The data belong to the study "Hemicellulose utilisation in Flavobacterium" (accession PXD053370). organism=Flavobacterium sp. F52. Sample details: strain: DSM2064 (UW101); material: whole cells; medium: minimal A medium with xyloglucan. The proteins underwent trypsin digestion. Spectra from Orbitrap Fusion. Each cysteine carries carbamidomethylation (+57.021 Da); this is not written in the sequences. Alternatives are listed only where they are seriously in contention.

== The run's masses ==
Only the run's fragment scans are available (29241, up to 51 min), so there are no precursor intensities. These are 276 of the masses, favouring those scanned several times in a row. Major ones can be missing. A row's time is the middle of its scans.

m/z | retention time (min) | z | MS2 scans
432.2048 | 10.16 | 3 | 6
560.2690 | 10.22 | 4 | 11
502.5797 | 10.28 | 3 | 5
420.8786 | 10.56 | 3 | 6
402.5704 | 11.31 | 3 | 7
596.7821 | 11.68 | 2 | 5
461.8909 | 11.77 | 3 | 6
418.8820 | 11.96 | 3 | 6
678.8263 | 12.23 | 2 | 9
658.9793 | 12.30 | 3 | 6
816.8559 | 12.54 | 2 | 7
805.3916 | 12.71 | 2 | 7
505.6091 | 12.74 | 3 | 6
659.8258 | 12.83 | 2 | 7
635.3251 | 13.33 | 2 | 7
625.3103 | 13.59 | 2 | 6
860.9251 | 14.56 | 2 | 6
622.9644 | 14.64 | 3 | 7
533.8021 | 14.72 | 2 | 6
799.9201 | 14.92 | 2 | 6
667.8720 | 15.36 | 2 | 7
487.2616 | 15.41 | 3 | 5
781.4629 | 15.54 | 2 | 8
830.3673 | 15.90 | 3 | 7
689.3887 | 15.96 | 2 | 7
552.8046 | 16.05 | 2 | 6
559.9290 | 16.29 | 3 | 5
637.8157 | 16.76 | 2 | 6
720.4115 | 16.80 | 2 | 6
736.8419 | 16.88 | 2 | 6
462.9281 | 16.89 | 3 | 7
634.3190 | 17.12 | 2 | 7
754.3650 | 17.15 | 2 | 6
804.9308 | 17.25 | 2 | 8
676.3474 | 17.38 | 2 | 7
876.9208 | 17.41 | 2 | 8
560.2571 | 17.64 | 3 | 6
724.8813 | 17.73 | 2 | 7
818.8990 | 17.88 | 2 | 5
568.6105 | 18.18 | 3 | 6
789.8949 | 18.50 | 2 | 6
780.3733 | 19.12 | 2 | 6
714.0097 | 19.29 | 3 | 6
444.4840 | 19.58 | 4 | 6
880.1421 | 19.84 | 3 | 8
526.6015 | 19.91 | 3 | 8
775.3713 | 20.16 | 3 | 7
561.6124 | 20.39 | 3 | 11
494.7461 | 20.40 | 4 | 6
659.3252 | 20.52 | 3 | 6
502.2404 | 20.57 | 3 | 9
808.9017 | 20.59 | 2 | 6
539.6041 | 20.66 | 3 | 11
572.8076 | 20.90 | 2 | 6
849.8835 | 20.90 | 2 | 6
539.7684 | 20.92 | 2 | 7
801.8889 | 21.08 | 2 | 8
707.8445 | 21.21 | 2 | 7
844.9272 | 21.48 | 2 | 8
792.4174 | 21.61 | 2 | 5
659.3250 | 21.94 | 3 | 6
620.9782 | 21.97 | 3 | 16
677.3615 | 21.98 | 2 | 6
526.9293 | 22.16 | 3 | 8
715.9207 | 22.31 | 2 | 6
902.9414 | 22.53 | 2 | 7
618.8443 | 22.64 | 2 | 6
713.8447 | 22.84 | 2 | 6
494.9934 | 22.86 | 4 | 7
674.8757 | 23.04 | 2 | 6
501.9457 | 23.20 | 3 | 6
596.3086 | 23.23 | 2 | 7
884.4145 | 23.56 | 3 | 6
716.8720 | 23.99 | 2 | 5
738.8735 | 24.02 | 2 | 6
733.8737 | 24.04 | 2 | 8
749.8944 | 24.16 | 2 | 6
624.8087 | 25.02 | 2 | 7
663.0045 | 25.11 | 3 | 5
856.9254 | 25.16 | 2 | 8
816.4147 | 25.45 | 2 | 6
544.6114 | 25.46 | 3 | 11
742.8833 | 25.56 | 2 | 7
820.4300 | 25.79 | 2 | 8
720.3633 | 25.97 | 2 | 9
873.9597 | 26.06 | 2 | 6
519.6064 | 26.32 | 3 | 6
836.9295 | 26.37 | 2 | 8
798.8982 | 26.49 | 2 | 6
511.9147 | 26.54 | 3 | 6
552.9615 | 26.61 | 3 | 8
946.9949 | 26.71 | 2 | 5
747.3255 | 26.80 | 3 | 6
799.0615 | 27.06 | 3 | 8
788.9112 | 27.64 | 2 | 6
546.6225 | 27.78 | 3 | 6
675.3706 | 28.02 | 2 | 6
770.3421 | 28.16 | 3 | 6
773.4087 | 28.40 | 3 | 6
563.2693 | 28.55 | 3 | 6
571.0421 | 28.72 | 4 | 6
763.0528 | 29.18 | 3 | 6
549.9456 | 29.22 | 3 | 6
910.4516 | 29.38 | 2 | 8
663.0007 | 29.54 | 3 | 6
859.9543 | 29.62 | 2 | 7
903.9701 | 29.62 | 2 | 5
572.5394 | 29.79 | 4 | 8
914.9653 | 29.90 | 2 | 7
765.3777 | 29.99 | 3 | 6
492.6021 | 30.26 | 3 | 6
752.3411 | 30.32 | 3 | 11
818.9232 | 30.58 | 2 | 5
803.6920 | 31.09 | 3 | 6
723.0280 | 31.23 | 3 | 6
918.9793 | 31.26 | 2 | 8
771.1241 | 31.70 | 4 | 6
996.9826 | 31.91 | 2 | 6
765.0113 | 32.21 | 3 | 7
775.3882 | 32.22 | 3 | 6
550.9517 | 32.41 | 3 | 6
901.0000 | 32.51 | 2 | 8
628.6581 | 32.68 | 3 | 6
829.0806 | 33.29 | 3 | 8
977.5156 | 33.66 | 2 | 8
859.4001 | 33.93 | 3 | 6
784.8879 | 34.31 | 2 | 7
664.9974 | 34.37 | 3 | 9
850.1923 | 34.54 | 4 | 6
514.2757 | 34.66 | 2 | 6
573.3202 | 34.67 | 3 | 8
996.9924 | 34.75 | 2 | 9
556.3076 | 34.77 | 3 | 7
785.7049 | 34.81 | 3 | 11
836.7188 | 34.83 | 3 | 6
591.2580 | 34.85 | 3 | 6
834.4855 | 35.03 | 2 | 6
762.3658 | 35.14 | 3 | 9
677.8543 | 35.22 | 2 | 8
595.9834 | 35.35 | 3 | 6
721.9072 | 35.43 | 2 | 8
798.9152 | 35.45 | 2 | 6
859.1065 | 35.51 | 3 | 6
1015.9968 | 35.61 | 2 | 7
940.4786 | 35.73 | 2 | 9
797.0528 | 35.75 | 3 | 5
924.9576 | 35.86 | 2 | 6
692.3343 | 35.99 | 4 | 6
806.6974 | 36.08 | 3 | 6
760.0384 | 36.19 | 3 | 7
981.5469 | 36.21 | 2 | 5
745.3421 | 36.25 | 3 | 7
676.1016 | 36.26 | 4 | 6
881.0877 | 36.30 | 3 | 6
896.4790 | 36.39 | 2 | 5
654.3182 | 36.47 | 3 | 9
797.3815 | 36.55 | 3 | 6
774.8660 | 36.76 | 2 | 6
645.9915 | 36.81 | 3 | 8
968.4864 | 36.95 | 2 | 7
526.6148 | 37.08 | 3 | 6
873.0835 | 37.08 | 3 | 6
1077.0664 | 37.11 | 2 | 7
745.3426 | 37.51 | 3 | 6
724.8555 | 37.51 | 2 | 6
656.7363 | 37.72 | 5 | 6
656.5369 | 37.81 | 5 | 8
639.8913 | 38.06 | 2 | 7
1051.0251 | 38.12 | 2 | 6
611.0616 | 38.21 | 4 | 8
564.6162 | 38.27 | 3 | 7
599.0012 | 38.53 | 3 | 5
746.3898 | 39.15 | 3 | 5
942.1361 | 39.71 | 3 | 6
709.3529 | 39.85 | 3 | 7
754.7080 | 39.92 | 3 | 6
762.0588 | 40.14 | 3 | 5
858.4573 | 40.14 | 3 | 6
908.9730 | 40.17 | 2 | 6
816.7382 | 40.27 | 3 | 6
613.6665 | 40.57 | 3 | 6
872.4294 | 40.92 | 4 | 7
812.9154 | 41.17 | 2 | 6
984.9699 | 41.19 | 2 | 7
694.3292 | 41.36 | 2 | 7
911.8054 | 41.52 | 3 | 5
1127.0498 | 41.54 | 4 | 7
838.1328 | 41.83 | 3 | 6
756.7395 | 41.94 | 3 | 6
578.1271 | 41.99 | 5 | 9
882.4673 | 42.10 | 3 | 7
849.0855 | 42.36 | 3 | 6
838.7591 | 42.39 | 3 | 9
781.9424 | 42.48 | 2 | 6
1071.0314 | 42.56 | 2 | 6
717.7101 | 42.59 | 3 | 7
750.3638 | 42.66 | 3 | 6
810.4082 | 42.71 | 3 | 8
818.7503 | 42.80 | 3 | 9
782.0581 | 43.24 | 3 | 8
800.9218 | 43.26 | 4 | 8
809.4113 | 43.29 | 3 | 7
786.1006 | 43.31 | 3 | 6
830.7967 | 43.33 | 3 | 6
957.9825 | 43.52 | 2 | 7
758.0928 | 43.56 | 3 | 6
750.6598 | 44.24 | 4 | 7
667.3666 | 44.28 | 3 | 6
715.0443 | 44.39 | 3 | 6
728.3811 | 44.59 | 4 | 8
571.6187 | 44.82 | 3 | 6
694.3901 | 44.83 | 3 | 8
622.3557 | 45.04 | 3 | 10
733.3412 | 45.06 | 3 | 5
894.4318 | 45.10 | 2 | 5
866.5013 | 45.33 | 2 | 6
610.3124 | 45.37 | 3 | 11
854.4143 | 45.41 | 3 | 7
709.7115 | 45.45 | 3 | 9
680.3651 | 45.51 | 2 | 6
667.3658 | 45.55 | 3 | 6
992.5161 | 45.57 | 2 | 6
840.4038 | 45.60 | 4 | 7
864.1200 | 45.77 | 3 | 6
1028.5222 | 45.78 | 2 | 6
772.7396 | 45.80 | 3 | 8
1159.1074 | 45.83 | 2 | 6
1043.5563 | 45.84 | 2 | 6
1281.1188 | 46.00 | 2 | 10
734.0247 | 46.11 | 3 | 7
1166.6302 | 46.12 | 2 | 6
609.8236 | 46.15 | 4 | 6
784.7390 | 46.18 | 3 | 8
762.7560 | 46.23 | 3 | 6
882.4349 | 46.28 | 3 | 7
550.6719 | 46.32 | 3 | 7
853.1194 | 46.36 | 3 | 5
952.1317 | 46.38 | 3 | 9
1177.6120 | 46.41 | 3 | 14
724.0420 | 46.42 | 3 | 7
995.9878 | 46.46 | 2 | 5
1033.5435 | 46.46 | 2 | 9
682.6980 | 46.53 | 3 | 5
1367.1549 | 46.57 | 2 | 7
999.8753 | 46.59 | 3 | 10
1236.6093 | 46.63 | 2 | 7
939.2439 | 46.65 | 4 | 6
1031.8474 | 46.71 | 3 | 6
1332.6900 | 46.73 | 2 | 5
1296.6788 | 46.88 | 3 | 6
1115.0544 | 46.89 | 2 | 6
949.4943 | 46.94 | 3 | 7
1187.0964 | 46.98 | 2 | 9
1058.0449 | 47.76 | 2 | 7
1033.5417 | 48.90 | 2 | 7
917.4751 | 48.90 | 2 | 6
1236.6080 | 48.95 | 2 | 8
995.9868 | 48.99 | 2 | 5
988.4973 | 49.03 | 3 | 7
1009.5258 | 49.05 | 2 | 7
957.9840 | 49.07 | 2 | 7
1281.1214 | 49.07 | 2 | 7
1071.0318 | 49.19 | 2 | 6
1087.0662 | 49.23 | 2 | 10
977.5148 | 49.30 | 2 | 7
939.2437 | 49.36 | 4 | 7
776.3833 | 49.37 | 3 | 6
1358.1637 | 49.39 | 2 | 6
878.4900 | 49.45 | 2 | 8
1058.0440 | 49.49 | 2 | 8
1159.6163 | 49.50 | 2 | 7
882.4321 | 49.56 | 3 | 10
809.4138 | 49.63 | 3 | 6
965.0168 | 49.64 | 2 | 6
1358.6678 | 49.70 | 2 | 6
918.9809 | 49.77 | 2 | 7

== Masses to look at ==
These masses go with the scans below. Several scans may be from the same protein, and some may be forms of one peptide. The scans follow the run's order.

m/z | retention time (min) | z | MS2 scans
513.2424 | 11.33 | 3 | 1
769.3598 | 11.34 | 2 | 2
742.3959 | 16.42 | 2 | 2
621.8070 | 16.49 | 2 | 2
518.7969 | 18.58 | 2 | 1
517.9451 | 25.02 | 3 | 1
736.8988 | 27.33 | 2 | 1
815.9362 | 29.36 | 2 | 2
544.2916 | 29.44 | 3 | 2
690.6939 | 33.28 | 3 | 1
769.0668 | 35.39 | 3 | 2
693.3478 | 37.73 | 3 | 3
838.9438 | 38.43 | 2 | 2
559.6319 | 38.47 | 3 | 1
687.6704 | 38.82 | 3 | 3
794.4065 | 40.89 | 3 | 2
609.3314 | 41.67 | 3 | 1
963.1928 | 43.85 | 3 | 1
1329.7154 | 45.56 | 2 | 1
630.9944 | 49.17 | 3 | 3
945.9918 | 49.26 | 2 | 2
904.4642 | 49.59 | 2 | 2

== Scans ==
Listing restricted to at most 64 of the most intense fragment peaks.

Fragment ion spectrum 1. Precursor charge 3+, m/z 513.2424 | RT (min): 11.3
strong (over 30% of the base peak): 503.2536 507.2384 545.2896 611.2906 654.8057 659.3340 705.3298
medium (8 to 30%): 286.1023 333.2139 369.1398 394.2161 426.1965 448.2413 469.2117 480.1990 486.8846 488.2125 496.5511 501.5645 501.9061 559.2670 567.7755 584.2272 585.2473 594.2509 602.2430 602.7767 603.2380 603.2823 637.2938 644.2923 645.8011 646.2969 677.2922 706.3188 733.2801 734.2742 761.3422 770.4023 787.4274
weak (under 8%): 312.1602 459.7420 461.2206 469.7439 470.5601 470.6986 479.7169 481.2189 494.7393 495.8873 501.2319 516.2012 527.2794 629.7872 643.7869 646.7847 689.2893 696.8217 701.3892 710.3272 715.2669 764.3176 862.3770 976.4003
Fragment ions: 333.2139 y3 | 448.2413 y4 | 545.2896 y5 | 659.3340 y6 | 787.4274 y7 | 394.2161 y7(2+) | 459.7420 y8(2+) | 503.2536 y9(2+) | 567.7755 y10(2+) | 611.2906 y11(2+) | 654.8057 y12(2+) | 705.3298 y13(2+) | 527.2794 y5-H2O | 770.4023 y7-NH3 | 494.7393 y9-NH3(2+) | 559.2670 y10-NH3(2+) | 602.7767 y11-NH3(2+) | 645.8011 y12-H2O(2+) | 646.2969 y12-NH3(2+) | 696.8217 y13-NH3(2+) | 602.2430 b6-H2O | 733.2801 b7-H2O | 976.4003 b9-NH3 | 488.2125 b9-H2O(2+) | 594.2509 b11-H2O(2+) | 643.7869 b12-H2O(2+) | 507.2384 precursor-H2O(3+) | 426.1965 internal-NPDV | 603.2823 y11-NH3(2+)+i | 644.2923 b12-H2O(2+)+i
Peptide matches:
* QTSSESMKNPDVSK | 0.99

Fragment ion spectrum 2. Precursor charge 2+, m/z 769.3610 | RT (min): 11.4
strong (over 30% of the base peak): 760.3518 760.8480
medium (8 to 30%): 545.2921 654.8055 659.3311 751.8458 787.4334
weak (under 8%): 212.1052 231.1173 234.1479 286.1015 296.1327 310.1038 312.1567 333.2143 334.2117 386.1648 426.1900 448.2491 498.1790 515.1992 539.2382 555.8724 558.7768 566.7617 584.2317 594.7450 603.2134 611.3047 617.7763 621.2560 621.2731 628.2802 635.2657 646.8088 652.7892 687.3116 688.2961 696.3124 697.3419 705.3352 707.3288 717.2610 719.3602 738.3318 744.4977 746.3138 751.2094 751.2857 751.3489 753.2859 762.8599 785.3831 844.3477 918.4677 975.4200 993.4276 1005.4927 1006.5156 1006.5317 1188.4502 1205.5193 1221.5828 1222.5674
The same neutral mass as scan 1, at another charge and at about the same time. The peaks in common include scan 1's y3, y4, y5, y6, y7, y11(2+), y12(2+) and y13(2+).
Fragment ions: 234.1479 y2 | 333.2143 y3 | 448.2491 y4 | 545.2921 y5 | 659.3311 y6 | 787.4334 y7 | 918.4677 y8 | 1005.4927 y9 | 1221.5828 y11 | 611.3047 y11(2+) | 654.8055 y12(2+) | 705.3352 y13(2+) | 751.2857 b7 | 993.4276 b9 | 1205.5193 b11 | 652.7892 b12(2+) | 696.3124 b13(2+) | 558.7768 y10-H2O(2+) | 212.1052 b2-H2O | 386.1648 b4-H2O | 975.4200 b9-H2O | 594.7450 b11-NH3(2+) | 687.3116 b13-H2O(2+) | 760.3518 precursor-H2O(2+) | 760.8480 precursor-NH3(2+) | 312.1567 internal-PDV
Peptide matches:
* QTSSESMKNPDVSK | 0.99

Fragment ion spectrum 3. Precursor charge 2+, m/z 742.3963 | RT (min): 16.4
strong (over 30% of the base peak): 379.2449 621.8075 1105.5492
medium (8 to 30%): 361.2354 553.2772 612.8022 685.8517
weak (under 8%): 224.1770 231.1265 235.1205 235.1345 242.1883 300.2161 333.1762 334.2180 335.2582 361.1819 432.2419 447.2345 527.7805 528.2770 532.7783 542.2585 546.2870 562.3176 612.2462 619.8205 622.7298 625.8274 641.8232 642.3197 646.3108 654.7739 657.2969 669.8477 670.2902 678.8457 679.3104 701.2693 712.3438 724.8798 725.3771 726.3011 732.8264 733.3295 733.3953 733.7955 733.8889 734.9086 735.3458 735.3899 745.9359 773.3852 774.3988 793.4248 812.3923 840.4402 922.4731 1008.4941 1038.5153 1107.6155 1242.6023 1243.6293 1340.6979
Fragment ions: 333.1762 y3 | 432.2419 y4 | 546.2870 y5 | 1008.4941 y9 | 1105.5492 y10 | 553.2772 y10(2+) | 1242.6023 y11 | 621.8075 y11(2+) | 685.8517 y12(2+) | 242.1883 b2 | 379.2449 b3 | 528.2770 y5-H2O | 612.8022 y11-H2O(2+) | 224.1770 b2-H2O | 361.2354 b3-H2O | 733.3953 precursor-H2O(2+) | 733.8889 precursor-NH3(2+) | 235.1205 internal-HP
Peptide matches:
* IKHPSEFVNVGEK | 0.99

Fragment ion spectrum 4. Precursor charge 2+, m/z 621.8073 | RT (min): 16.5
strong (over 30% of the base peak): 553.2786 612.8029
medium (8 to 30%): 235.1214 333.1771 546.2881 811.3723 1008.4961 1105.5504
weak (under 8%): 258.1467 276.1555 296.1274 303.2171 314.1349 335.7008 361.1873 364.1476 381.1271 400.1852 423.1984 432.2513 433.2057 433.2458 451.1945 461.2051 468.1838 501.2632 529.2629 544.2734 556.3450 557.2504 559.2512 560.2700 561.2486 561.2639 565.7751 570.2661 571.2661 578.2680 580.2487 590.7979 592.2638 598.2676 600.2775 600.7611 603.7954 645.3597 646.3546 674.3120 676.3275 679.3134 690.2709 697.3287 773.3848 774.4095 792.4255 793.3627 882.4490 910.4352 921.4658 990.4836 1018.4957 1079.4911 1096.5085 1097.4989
Against scan 3, this peptide measures about 241.18 Da lighter. Recurring here: scan 3's y3, y4, y5, y9, y10 and y10(2+).
Fragment ions: 276.1555 y2 | 333.1771 y3 | 432.2513 y4 | 546.2881 y5 | 645.3597 y6 | 792.4255 y7 | 921.4658 y8 | 1008.4961 y9 | 1105.5504 y10 | 553.2786 y10(2+) | 235.1214 b2 | 451.1945 b4 | 598.2676 b5 | 697.3287 b6 | 811.3723 b7 | 910.4352 b8 | 1096.5085 b10 | 258.1467 y2-H2O | 529.2629 y5-NH3 | 774.4095 y7-H2O | 990.4836 y9-H2O | 544.2734 y10-H2O(2+) | 580.2487 b5-H2O | 679.3134 b6-H2O | 793.3627 b7-H2O | 1079.4911 b10-NH3 | 423.1984 a4 | 570.2661 a5 | 882.4490 a8 | 612.8029 precursor-H2O(2+) | 314.1349 internal-PSE | 361.1873 internal-FVN | 364.1476 internal-SEF | 400.1852 internal-NVGE | 461.2051 internal-PSEF | 560.2700 internal-PSEFV | 674.3120 internal-PSEFVN
Peptide matches:
* HPSEFVNVGEK | 0.99

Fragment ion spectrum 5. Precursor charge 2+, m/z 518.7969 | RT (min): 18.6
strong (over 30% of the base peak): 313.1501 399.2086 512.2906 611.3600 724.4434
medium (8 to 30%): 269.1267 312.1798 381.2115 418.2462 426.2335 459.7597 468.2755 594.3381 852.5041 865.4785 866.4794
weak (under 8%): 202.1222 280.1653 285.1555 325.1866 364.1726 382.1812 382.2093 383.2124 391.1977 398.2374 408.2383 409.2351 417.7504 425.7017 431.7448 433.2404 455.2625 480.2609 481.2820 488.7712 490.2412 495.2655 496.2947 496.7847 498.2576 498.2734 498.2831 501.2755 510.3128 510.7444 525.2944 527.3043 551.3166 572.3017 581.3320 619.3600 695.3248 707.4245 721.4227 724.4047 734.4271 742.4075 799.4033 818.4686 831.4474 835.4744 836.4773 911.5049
Fragment ions: 312.1798 y2 | 399.2086 y3 | 512.2906 y4 | 611.3600 y5 | 724.4434 y6 | 852.5041 y7 | 455.2625 y8(2+) | 313.1501 b3 | 426.2335 b4 | 525.2944 b5 | 431.7448 b8(2+) | 382.1812 y3-NH3 | 495.2655 y4-NH3 | 594.3381 y5-NH3 | 707.4245 y6-NH3 | 835.4744 y7-NH3 | 417.7504 y7-H2O(2+) | 418.2462 y7-NH3(2+) | 285.1555 a3 | 398.2374 a4
Peptide matches:
* [Delta:H(2)C(2)]-TGQLVLSHR | 0.90

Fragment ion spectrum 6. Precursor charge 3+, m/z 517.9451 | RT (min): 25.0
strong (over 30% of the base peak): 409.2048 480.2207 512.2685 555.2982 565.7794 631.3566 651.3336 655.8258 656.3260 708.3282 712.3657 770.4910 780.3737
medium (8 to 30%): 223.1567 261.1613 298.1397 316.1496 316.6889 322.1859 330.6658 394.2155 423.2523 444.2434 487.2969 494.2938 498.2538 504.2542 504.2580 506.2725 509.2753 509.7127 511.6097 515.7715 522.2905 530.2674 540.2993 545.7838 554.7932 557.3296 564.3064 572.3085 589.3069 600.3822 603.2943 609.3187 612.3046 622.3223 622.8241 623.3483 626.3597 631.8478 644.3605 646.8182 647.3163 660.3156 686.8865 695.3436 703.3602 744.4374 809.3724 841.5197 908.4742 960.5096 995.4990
Fragment ions: 409.2048 y3 | 522.2905 y4 | 651.3336 y5 | 780.3737 y6 | 908.4742 y7 | 995.4990 y8 | 498.2538 y8(2+) | 554.7932 y9(2+) | 612.3046 y10(2+) | 655.8258 y11(2+) | 712.3657 y12(2+) | 444.2434 b4 | 557.3296 b5 | 644.3605 b6 | 515.7715 b9(2+) | 572.3085 b10(2+) | 703.3602 b12(2+) | 545.7838 y9-H2O(2+) | 603.2943 y10-H2O(2+) | 646.8182 y11-H2O(2+) | 647.3163 y11-NH3(2+) | 540.2993 b5-NH3 | 512.2685 precursor-NH3(3+) | 298.1397 internal-LSD-H2O | 316.1496 internal-LSD | 555.2982 y9(2+)+i | 656.3260 y11(2+)+i
Peptide matches:
* KLSDLSKEELFDK | 0.99
Further peaks fit a co-eluting peptide: HIDNIDTLHAIYK, charge 3, m/z 518.27; its peaks: 480.2207 b4 | 494.2938 y4 | 631.3566 y5 | 708.3282 b6 | 744.4374 y6 | 809.3724 b7 | 960.5096 y8

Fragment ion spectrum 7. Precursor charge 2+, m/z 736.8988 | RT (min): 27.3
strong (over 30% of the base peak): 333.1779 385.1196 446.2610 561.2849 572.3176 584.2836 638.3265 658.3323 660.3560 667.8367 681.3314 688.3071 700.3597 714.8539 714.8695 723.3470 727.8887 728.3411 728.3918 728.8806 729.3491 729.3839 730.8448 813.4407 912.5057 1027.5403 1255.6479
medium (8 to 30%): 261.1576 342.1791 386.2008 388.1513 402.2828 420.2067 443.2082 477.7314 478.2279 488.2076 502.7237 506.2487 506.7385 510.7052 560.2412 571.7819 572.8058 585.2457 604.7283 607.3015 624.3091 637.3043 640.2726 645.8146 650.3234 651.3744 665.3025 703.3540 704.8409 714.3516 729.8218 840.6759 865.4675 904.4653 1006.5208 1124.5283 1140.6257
Fragment ions: 333.1779 y3 | 446.2610 y4 | 561.2849 y5 | 660.3560 y6 | 572.3176 y10(2+) | 700.3597 b6 | 813.4407 b7 | 912.5057 b8 | 1027.5403 b9 | 1140.6257 b10 | 1255.6479 b11 | 727.8887 precursor-H2O(2+) | 728.3918 precursor-NH3(2+) | 488.2076 internal-TDRD
Peptide matches:
* ITDRDVIVDIN[Deamidated]AK | 0.98

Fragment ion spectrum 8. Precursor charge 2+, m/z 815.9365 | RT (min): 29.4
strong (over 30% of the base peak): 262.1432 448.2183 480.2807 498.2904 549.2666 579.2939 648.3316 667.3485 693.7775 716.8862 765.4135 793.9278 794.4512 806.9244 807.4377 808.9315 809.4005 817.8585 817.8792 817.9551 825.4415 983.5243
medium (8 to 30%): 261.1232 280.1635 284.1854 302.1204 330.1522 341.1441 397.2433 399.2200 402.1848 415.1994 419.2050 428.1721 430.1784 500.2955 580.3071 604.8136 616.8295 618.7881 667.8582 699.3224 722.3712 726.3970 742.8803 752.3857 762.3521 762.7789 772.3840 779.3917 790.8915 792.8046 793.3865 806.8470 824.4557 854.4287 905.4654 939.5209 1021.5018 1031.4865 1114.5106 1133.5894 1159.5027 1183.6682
Fragment ions: 262.1432 y2 | 448.2183 y3 | 549.2666 y4 | 648.3316 y5 | 905.4654 y7 | 1133.5894 y9 | 616.8295 y10(2+) | 667.3485 y11(2+) | 716.8862 y12(2+) | 765.4135 y13(2+) | 399.2200 b4 | 498.2904 b5 | 726.3970 b7 | 983.5243 b9 | 1183.6682 b11 | 742.8803 b13(2+) | 280.1635 b3-H2O | 480.2807 b5-H2O | 806.9244 precursor-H2O(2+) | 807.4377 precursor-NH3(2+) | 397.2433 internal-PVTV
Peptide matches:
* TPVTVIDKEVTWDK | 0.99

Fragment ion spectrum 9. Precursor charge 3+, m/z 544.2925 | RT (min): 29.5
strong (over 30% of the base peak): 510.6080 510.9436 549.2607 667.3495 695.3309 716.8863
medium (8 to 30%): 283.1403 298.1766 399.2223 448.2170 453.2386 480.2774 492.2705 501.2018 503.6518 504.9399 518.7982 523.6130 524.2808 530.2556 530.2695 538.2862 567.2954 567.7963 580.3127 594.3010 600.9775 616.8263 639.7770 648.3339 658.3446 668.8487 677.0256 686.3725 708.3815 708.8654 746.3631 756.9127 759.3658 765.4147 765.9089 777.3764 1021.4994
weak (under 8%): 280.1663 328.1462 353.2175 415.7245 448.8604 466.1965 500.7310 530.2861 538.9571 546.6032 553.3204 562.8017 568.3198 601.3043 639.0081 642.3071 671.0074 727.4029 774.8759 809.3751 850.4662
Same neutral mass as scan 8, in a different charge state and at about the same time. Recurring here: that scan's b4, y3, y4, y5, y10(2+), y11(2+), y12(2+) and y13(2+).
Fragment ions: 448.2170 y3 | 549.2607 y4 | 648.3339 y5 | 777.3764 y6 | 453.2386 y7(2+) | 567.2954 y9(2+) | 616.8263 y10(2+) | 667.3495 y11(2+) | 716.8863 y12(2+) | 765.4147 y13(2+) | 510.6080 y13(3+) | 298.1766 b3 | 399.2223 b4 | 492.2705 b9(2+) | 759.3658 y6-H2O | 658.3446 y11-H2O(2+) | 280.1663 b3-H2O | 480.2774 b5-H2O | 708.3815 b7-H2O | 538.2862 precursor-H2O(3+) | 510.9436 y13(3+)+i | 567.7963 y9(2+)+i
Peptide matches:
* TPVTVIDKEVTWDK | 0.99

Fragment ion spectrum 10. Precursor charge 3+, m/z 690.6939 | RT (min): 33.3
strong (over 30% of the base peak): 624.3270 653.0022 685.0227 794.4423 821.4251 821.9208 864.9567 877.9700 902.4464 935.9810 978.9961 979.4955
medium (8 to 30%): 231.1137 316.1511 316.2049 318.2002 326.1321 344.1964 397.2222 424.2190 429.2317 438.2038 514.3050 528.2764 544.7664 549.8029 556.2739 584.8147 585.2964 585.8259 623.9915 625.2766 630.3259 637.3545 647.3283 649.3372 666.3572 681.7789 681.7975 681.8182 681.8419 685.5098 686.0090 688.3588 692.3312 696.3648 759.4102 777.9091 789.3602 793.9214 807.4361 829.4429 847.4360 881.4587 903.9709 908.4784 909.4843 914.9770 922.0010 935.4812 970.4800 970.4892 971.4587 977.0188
Fragment ions: 424.2190 y3 | 908.4784 y7 | 528.2764 y8(2+) | 584.8147 y9(2+) | 649.3372 y10(2+) | 777.9091 y12(2+) | 821.4251 y13(2+) | 877.9700 y14(2+) | 935.4812 y15(2+) | 623.9915 y15(3+) | 978.9961 y16(2+) | 653.0022 y16(3+) | 316.1511 b3 | 429.2317 b4 | 902.4464 b8 | 970.4892 y16-NH3(2+) | 685.0227 precursor-NH3(3+) | 624.3270 y15(3+)+i | 821.9208 y13(2+)+i | 979.4955 y16(2+)+i
Peptide matches:
* LSDLSKEELFDKLQNYK | 0.99

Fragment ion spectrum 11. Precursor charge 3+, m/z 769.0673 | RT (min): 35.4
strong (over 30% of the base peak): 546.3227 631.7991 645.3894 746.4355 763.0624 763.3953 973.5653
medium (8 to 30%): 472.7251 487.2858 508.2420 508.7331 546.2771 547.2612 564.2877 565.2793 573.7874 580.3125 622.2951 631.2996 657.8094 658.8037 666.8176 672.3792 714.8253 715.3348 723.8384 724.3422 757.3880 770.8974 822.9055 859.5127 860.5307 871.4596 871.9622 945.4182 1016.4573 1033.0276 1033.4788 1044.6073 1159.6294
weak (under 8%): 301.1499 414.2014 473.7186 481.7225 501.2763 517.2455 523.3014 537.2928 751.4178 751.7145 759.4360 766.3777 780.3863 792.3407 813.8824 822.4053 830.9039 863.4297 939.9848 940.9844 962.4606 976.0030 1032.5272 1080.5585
Fragment ions: 546.3227 y5 | 645.3894 y6 | 746.4355 y7 | 859.5127 y8 | 973.5653 y9 | 487.2858 y9(2+) | 1044.6073 y10 | 1159.6294 y11 | 580.3125 y11(2+) | 672.3792 y13(2+) | 871.4596 y16(2+) | 939.9848 y17(2+) | 1032.5272 y19(2+) | 564.2877 b5 | 481.7225 b8(2+) | 1033.4788 b9 | 517.2455 b9(2+) | 573.7874 b10(2+) | 631.2996 b11(2+) | 666.8176 b12(2+) | 723.8384 b13(2+) | 780.3863 b14(2+) | 830.9039 b15(2+) | 1080.5585 y20-NH3(2+) | 546.2771 b5-H2O | 547.2612 b5-NH3 | 945.4182 b8-NH3 | 472.7251 b8-H2O(2+) | 1016.4573 b9-NH3 | 508.2420 b9-H2O(2+) | 508.7331 b9-NH3(2+) | 565.2793 b10-NH3(2+) | 622.2951 b11-H2O(2+) | 657.8094 b12-H2O(2+) | 714.8253 b13-H2O(2+) | 715.3348 b13-NH3(2+) | 763.0624 precursor-H2O(3+) | 763.3953 precursor-NH3(3+) | 301.1499 internal-GDK | 724.3422 b13(2+)+i | 871.9622 y16(2+)+i | 1033.0276 y19(2+)+i
Peptide matches:
* QLNAHPWDALDANLTVGDKVK | 0.99

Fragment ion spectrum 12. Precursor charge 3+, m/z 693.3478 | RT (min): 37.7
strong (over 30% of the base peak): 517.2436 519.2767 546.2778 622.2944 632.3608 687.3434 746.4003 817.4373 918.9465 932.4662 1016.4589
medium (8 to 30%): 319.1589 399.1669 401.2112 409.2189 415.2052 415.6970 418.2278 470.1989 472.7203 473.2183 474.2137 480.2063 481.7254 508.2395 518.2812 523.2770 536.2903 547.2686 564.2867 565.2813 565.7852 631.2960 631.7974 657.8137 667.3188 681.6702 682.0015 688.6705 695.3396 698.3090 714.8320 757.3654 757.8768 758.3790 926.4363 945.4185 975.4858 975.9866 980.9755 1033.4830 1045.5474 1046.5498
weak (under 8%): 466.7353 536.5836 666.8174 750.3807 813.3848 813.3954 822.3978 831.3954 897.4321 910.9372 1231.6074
Relative to scan 11, this peptide measures about 227.16 Da lighter. The peaks in common include scan 11's b5, b8(2+), b9, b9(2+), b11(2+) and b12(2+). Moved by the same mass: that scan's y5 to 319.1589 (y3 here), y6 to 418.2278 (y4 here), y7 to 519.2767 (y5 here), y8 to 632.3608 (y6 here), y9 to 746.4003 (y7 here).
Fragment ions: 319.1589 y3 | 418.2278 y4 | 519.2767 y5 | 632.3608 y6 | 746.4003 y7 | 817.4373 y8 | 409.2189 y8(2+) | 932.4662 y9 | 466.7353 y9(2+) | 1045.5474 y10 | 523.2770 y10(2+) | 1231.6074 y12 | 757.8768 y14(2+) | 918.9465 y17(2+) | 975.4858 y18(2+) | 564.2867 b5 | 481.7254 b8(2+) | 1033.4830 b9 | 517.2436 b9(2+) | 631.2960 b11(2+) | 666.8174 b12(2+) | 546.2778 b5-H2O | 415.2052 b7-H2O(2+) | 415.6970 b7-NH3(2+) | 945.4185 b8-NH3 | 472.7203 b8-H2O(2+) | 1016.4589 b9-NH3 | 508.2395 b9-H2O(2+) | 622.2944 b11-H2O(2+) | 657.8137 b12-H2O(2+) | 714.8320 b13-H2O(2+) | 822.3978 b15-NH3(2+) | 536.2903 a5 | 687.3434 precursor-H2O(3+) | 399.1669 internal-PWD | 470.1989 internal-PWDA | 698.3090 internal-PWDALD | 667.3188 b12(2+)+i | 758.3790 y14(2+)+i | 975.9866 y18(2+)+i
Peptide matches:
* QLNAHPWDALDANLTVGDK | 0.99

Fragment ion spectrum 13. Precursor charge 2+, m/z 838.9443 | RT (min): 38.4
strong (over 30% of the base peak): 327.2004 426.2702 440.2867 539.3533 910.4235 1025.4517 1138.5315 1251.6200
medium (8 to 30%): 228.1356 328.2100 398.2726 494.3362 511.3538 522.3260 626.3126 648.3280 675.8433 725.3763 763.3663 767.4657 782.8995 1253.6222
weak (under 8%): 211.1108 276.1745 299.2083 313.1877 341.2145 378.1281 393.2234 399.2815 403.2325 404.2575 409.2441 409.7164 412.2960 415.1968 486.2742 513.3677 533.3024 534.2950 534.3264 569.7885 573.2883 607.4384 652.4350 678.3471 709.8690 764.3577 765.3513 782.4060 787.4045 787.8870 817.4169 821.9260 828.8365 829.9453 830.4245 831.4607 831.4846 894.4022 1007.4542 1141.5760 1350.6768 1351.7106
Fragment ions: 404.2575 y3 | 533.3024 y4 | 648.3280 y5 | 763.3663 y6 | 910.4235 y7 | 1025.4517 y8 | 1138.5315 y9 | 1251.6200 y10 | 626.3126 y10(2+) | 1350.6768 y11 | 675.8433 y11(2+) | 725.3763 y12(2+) | 782.4060 y13(2+) | 228.1356 b2 | 327.2004 b3 | 426.2702 b4 | 539.3533 b5 | 652.4350 b6 | 767.4657 b7 | 1007.4542 y8-H2O | 211.1108 b2-NH3 | 409.2441 b4-NH3 | 522.3260 b5-NH3 | 299.2083 a3 | 398.2726 a4 | 829.9453 precursor-H2O(2+) | 830.4245 precursor-NH3(2+) | 313.1877 internal-NVV | 378.1281 internal-DFD
Peptide matches:
* LNVVILDFDDEKTR | 0.99

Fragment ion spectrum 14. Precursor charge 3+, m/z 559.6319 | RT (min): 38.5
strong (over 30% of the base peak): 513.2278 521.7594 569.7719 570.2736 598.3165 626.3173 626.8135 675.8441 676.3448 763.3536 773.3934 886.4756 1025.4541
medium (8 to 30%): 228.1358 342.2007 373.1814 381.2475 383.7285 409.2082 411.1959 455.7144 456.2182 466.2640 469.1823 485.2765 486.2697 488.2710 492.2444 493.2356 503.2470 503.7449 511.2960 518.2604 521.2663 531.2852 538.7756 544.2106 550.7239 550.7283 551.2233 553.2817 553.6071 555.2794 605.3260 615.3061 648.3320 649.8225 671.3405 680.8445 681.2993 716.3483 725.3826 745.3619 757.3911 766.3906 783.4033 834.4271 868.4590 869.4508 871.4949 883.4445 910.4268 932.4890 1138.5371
Same neutral mass as scan 13, at another charge and at about the same time. The peaks in common include scan 13's y5, y6, y7, y8, y9, y10(2+), y11(2+) and y12(2+).
Fragment ions: 648.3320 y5 | 763.3536 y6 | 910.4268 y7 | 455.7144 y7(2+) | 1025.4541 y8 | 513.2278 y8(2+) | 1138.5371 y9 | 569.7719 y9(2+) | 626.3173 y10(2+) | 675.8441 y11(2+) | 725.3826 y12(2+) | 228.1358 b2 | 745.3619 y6-H2O | 373.1814 y6-H2O(2+) | 773.3934 y13-H2O(2+) | 342.2007 internal-ILD | 456.2182 y7(2+)+i | 570.2736 y9(2+)+i | 626.8135 y10(2+)+i | 676.3448 y11(2+)+i
Peptide matches:
* LNVVILDFDDEKTR | 0.99

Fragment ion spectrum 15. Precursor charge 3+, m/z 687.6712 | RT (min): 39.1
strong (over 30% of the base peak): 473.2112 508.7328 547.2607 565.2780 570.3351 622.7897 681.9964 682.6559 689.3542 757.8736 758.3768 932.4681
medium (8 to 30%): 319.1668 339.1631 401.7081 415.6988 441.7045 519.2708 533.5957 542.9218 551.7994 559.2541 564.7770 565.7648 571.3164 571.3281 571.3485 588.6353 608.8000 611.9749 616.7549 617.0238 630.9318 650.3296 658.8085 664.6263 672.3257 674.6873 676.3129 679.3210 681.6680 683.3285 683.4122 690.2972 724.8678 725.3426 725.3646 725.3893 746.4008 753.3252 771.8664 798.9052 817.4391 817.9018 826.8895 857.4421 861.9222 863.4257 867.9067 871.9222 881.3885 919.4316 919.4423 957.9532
Relative to scan 12, the neutral mass is about 17.03 Da lighter. The peaks in common include scan 12's y3, y5, y7, y8, y9 and y14(2+). Shifted by that mass, divided by the ion's charge: scan 12's b5 to 547.2607, b8(2+) to 473.2112, b9(2+) to 508.7328, b11(2+) to 622.7897.
Fragment ions: 319.1668 y3 | 519.2708 y5 | 746.4008 y7 | 817.4391 y8 | 932.4681 y9 | 757.8736 y14(2+) | 861.9222 y16(2+) | 339.1631 b3 | 547.2607 b5 | 415.6988 b7(2+) | 473.2112 b8(2+) | 508.7328 b9(2+) | 565.2780 b10(2+) | 622.7897 b11(2+) | 771.8664 b14(2+) | 871.9222 b16(2+) | 957.9532 b18(2+) | 817.9018 y15-NH3(2+) | 863.4257 b16-NH3(2+) | 681.6680 precursor-H2O(3+) | 681.9964 precursor-NH3(3+) | 758.3768 y14(2+)+i
Peptide matches:
* [Gln->pyro-Glu]-QLNAHPWDALDANLTVGDK | 0.99

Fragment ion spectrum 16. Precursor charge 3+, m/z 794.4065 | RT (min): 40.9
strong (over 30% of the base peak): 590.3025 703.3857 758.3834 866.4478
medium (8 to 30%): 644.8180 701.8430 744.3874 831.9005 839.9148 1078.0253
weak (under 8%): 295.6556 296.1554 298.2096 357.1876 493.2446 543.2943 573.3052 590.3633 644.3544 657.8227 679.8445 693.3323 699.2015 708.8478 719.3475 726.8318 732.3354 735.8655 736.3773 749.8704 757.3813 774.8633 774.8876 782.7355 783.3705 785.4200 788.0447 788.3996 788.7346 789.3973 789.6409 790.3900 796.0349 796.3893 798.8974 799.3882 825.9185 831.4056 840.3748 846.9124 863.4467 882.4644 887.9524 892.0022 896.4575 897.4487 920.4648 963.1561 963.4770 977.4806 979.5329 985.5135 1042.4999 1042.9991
Fragment ions: 493.2446 y4 | 590.3025 y5 | 295.6556 y5(2+) | 703.3857 y6 | 866.4478 y7 | 979.5329 y8 | 798.8974 y14(2+) | 1042.4999 y18(2+) | 1078.0253 y19(2+) | 298.2096 b3 | 543.2943 b5 | 644.8180 b12(2+) | 701.8430 b13(2+) | 758.3834 b14(2+) | 839.9148 b15(2+) | 896.4575 b16(2+) | 693.3323 b13-NH3(2+) | 749.8704 b14-NH3(2+) | 831.4056 b15-NH3(2+) | 887.9524 b16-NH3(2+) | 788.3996 precursor-H2O(3+) | 788.7346 precursor-NH3(3+) | 357.1876 internal-NNK | 1042.9991 y18(2+)+i
Peptide matches:
* LLAMNNKPSGFDNLYIPGFNR | 0.99

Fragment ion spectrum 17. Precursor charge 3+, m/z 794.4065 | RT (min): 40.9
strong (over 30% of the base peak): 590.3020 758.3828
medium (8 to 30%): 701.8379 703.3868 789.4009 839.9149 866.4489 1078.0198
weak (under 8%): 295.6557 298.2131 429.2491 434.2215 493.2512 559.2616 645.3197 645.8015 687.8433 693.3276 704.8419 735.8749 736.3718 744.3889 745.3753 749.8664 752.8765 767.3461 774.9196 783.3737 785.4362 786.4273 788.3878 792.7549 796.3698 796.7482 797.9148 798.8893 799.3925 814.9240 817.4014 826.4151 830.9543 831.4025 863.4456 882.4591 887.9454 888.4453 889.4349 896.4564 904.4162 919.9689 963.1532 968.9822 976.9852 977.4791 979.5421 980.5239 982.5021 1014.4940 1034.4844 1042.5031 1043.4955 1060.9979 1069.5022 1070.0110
Same precursor as scan 16 and at about the same time. Recurring here: scan 16's y5, y5(2+), y6, y7, y8, y14(2+), y18(2+) and y19(2+).
Fragment ions: 493.2512 y4 | 590.3020 y5 | 295.6557 y5(2+) | 703.3868 y6 | 866.4489 y7 | 979.5421 y8 | 798.8893 y14(2+) | 919.9689 y16(2+) | 976.9852 y17(2+) | 1042.5031 y18(2+) | 1078.0198 y19(2+) | 298.2131 b3 | 429.2491 b4 | 785.4362 b7 | 701.8379 b13(2+) | 758.3828 b14(2+) | 839.9149 b15(2+) | 896.4564 b16(2+) | 1069.5022 y19-NH3(2+) | 693.3276 b13-NH3(2+) | 749.8664 b14-NH3(2+) | 831.4025 b15-NH3(2+) | 887.9454 b16-NH3(2+) | 888.4453 b16-NH3(2+)+i | 977.4791 y17(2+)+i | 1070.0110 y19-NH3(2+)+i
Peptide matches:
* LLAMNNKPSGFDNLYIPGFNR | 0.99

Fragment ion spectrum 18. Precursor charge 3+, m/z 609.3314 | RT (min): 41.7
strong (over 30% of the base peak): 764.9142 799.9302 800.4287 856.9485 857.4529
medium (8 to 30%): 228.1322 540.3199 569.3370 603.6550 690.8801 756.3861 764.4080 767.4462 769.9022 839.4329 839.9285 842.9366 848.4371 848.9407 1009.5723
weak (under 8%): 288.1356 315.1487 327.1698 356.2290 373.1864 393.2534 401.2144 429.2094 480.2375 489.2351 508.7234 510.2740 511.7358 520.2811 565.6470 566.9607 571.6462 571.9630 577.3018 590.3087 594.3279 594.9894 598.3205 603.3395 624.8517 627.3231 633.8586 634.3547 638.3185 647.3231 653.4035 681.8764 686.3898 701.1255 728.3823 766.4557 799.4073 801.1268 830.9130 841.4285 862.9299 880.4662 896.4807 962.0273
Fragment ions: 393.2534 y3 | 540.3199 y4 | 653.4035 y5 | 767.4462 y6 | 896.4807 y7 | 1009.5723 y8 | 569.3370 y9(2+) | 633.8586 y10(2+) | 690.8801 y11(2+) | 764.4080 y12(2+) | 799.9302 y13(2+) | 856.9485 y14(2+) | 228.1322 b2 | 624.8517 y10-H2O(2+) | 681.8764 y11-H2O(2+) | 848.4371 y14-NH3(2+) | 429.2094 b4-NH3 | 799.4073 b7-H2O | 603.3395 precursor-H2O(3+) | 603.6550 precursor-NH3(3+) | 634.3547 y10(2+)+i | 764.9142 y12(2+)+i | 800.4287 y13(2+)+i | 857.4529 y14(2+)+i
Peptide matches:
* INAFNEKLENLFFVK | 0.99

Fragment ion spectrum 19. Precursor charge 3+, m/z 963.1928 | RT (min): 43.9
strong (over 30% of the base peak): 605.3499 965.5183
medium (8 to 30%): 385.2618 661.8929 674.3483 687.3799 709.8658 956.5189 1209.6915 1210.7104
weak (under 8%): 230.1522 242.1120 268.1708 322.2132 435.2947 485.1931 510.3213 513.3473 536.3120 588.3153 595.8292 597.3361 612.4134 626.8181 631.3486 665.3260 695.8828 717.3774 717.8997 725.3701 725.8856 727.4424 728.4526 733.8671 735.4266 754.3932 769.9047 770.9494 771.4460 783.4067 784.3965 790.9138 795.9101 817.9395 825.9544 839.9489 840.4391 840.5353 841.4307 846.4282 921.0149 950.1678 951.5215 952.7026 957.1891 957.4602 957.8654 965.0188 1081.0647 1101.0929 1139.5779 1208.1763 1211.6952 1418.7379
Fragment ions: 385.2618 y3 | 513.3473 y4 | 612.4134 y5 | 727.4424 y6 | 840.5353 y7 | 1209.6915 y11 | 605.3499 y11(2+) | 661.8929 y12(2+) | 735.4266 y13(2+) | 770.9494 y14(2+) | 1101.0929 y20(2+) | 230.1522 b2 | 588.3153 b6 | 687.3799 b7 | 674.3483 b13(2+) | 1418.7379 b14 | 709.8658 b14(2+) | 783.4067 b15(2+) | 839.9489 b16(2+) | 1081.0647 b21(2+) | 784.3965 b8-H2O | 957.1891 precursor-H2O(3+) | 242.1120 internal-PGS | 771.4460 y14(2+)+i
Peptide matches:
* TKGGMIVDVFGIEAFLPGSQIDVKPIR | 0.90

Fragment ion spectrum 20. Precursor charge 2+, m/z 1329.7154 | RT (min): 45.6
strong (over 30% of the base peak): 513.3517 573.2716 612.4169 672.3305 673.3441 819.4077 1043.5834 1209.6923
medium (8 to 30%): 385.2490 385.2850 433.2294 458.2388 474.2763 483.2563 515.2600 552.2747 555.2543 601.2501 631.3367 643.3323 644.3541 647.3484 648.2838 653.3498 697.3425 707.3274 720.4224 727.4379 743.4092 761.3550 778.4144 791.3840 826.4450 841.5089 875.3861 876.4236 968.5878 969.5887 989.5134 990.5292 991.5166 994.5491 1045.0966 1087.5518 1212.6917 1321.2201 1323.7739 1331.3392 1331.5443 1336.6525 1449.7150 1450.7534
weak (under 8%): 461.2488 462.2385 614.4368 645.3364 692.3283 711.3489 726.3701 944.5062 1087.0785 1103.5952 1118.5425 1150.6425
Relative to scan 19, the neutral mass is about 229.14 Da lighter. The peaks in common include scan 19's y4, y5, y6 and y11. Moved by the same mass: that scan's b7 to 458.2388 (b5 here).
Fragment ions: 385.2490 y3 | 513.3517 y4 | 612.4169 y5 | 727.4379 y6 | 968.5878 y8 | 1209.6923 y11 | 1043.5834 y19(2+) | 1150.6425 y21(2+) | 458.2388 b5 | 573.2716 b6 | 672.3305 b7 | 819.4077 b8 | 876.4236 b9 | 989.5134 b10 | 1118.5425 b11 | 1336.6525 b13 | 555.2543 b6-H2O | 1321.2201 precursor-NH3(2+) | 483.2563 internal-PGSQI
Peptide matches:
* GGMIVDVFGIEAFLPGSQIDVKPIR | 0.99

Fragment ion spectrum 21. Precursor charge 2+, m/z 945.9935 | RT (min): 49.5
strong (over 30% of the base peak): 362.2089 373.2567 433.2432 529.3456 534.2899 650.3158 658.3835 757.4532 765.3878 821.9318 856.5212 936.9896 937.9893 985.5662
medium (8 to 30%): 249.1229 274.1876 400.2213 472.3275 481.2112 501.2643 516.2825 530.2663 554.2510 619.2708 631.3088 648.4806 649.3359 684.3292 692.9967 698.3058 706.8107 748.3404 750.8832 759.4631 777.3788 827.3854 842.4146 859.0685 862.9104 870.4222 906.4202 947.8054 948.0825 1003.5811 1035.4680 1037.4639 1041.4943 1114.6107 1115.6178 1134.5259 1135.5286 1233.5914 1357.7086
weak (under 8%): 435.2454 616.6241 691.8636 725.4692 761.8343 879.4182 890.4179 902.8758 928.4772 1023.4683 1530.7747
Fragment ions: 274.1876 y2 | 373.2567 y3 | 472.3275 y4 | 529.3456 y5 | 658.3835 y6 | 757.4532 y7 | 856.5212 y8 | 985.5662 y9 | 1114.6107 y10 | 1357.7086 y12 | 765.3878 y14(2+) | 821.9318 y15(2+) | 249.1229 b2 | 362.2089 b3 | 433.2432 b4 | 534.2899 b5 | 777.3788 b7 | 906.4202 b8 | 1035.4680 b9 | 1134.5259 b10 | 1233.5914 b11 | 516.2825 b5-H2O | 631.3088 b6-H2O | 936.9896 precursor-H2O(2+) | 1135.5286 b10+i
Peptide matches:
* TFIATDQEEVVEGVVVR | 0.99

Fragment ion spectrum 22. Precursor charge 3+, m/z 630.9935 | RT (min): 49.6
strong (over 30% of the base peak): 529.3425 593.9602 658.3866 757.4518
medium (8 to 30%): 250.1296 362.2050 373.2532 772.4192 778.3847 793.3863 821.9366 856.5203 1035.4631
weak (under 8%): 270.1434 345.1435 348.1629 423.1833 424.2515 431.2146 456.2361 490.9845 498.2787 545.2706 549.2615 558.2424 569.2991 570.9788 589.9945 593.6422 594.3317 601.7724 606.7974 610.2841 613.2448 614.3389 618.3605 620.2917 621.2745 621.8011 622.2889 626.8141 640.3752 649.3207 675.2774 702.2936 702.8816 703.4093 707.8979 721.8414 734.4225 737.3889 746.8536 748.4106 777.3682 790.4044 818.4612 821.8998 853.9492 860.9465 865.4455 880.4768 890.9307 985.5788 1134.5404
Same neutral mass as scan 21, in a different charge state and at about the same time. Shared peaks include that scan's b10, y3, y5, y6, y7, y8, y9 and y15(2+).
Fragment ions: 373.2532 y3 | 529.3425 y5 | 658.3866 y6 | 757.4518 y7 | 856.5203 y8 | 985.5788 y9 | 821.9366 y15(2+) | 362.2050 b3 | 649.3207 b6 | 777.3682 b7 | 1035.4631 b9 | 1134.5404 b10 | 640.3752 y6-H2O
Peptide matches:
* TFIATDQEEVVEGVVVR | 0.99

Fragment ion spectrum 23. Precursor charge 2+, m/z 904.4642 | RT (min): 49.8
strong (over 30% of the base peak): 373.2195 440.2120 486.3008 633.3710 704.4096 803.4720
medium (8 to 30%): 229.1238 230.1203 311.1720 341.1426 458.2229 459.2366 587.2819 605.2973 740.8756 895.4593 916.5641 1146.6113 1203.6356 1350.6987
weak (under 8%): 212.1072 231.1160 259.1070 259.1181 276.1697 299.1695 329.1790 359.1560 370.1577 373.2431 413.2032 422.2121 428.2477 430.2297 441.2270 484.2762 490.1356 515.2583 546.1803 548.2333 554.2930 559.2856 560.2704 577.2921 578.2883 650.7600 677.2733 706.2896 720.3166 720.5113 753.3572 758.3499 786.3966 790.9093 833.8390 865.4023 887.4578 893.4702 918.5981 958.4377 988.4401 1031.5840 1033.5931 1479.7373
Fragment ions: 276.1697 y2 | 373.2195 y3 | 486.3008 y4 | 633.3710 y5 | 704.4096 y6 | 803.4720 y7 | 916.5641 y8 | 1031.5840 y9 | 1146.6113 y10 | 1203.6356 y11 | 1350.6987 y12 | 1479.7373 y13 | 329.1790 b4 | 458.2229 b5 | 605.2973 b6 | 311.1720 b4-H2O | 440.2120 b5-H2O | 587.2819 b6-H2O | 430.2297 a5 | 577.2921 a6 | 895.4593 precursor-H2O(2+)
Peptide matches:
* GATVEFGDDIVAFIPTR | 0.99

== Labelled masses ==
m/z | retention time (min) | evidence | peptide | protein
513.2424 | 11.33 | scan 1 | QTSSESMKNPDVSK | -
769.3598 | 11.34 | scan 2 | QTSSESMKNPDVSK | -
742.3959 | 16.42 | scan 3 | IKHPSEFVNVGEK | 30S ribosomal protein S1 (A0A444VYS3)
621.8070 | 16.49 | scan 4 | HPSEFVNVGEK | 30S ribosomal protein S1 (A0A444VYS3)
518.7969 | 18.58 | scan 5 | [Delta:H(2)C(2)]-TGQLVLSHR | 30S ribosomal protein S1 (A0A444VYS3)
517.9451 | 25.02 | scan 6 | KLSDLSKEELFDK | YokE-like PH domain-containing protein (A0A444W3D2)
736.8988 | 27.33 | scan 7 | ITDRDVIVDIN[Deamidated]AK | 30S ribosomal protein S1 (A0A444VYS3)
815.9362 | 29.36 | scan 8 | TPVTVIDKEVTWDK | -
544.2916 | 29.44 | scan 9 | TPVTVIDKEVTWDK | -
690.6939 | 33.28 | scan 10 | LSDLSKEELFDKLQNYK | YokE-like PH domain-containing protein (A0A444W3D2)
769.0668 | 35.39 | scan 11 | QLNAHPWDALDANLTVGDKVK | 30S ribosomal protein S1 (A0A444VYS3)
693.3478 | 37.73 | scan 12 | QLNAHPWDALDANLTVGDK | 30S ribosomal protein S1 (A0A444VYS3)
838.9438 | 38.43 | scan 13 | LNVVILDFDDEKTR | 30S ribosomal protein S1 (A0A444VYS3)
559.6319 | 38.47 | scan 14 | LNVVILDFDDEKTR | 30S ribosomal protein S1 (A0A444VYS3)
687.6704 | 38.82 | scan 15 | [Gln->pyro-Glu]-QLNAHPWDALDANLTVGDK | 30S ribosomal protein S1 (A0A444VYS3)
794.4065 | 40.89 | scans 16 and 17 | LLAMNNKPSGFDNLYIPGFNR | -
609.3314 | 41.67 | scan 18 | INAFNEKLENLFFVK | -
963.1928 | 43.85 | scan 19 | TKGGMIVDVFGIEAFLPGSQIDVKPIR | 30S ribosomal protein S1 (A0A444VYS3)
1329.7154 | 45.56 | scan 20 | GGMIVDVFGIEAFLPGSQIDVKPIR | 30S ribosomal protein S1 (A0A444VYS3)
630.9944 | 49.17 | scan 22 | TFIATDQEEVVEGVVVR | 30S ribosomal protein S1 (A0A444VYS3)
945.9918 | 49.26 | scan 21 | TFIATDQEEVVEGVVVR | 30S ribosomal protein S1 (A0A444VYS3)
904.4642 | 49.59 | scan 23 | GATVEFGDDIVAFIPTR | 30S ribosomal protein S1 (A0A444VYS3)

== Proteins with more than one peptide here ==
- Scans 3, 4, 5, 7, 11, 12, 13, 14, 15, 19, 20, 21, 22 and 23: 11 peptides of 30S ribosomal protein S1 (NU08_2357, A0A444VYS3, Flavobacterium anhuiense). These scans cover residues 42-71, 104-112, 141-167, 266-279, 286-306, 427-439 and 490-506 of its 591 residues.
- Scans 6 and 10: 2 peptides of YokE-like PH domain-containing protein (NU08_0972, A0A444W3D2, Flavobacterium anhuiense). These scans cover residues 193-210 of its 234 residues.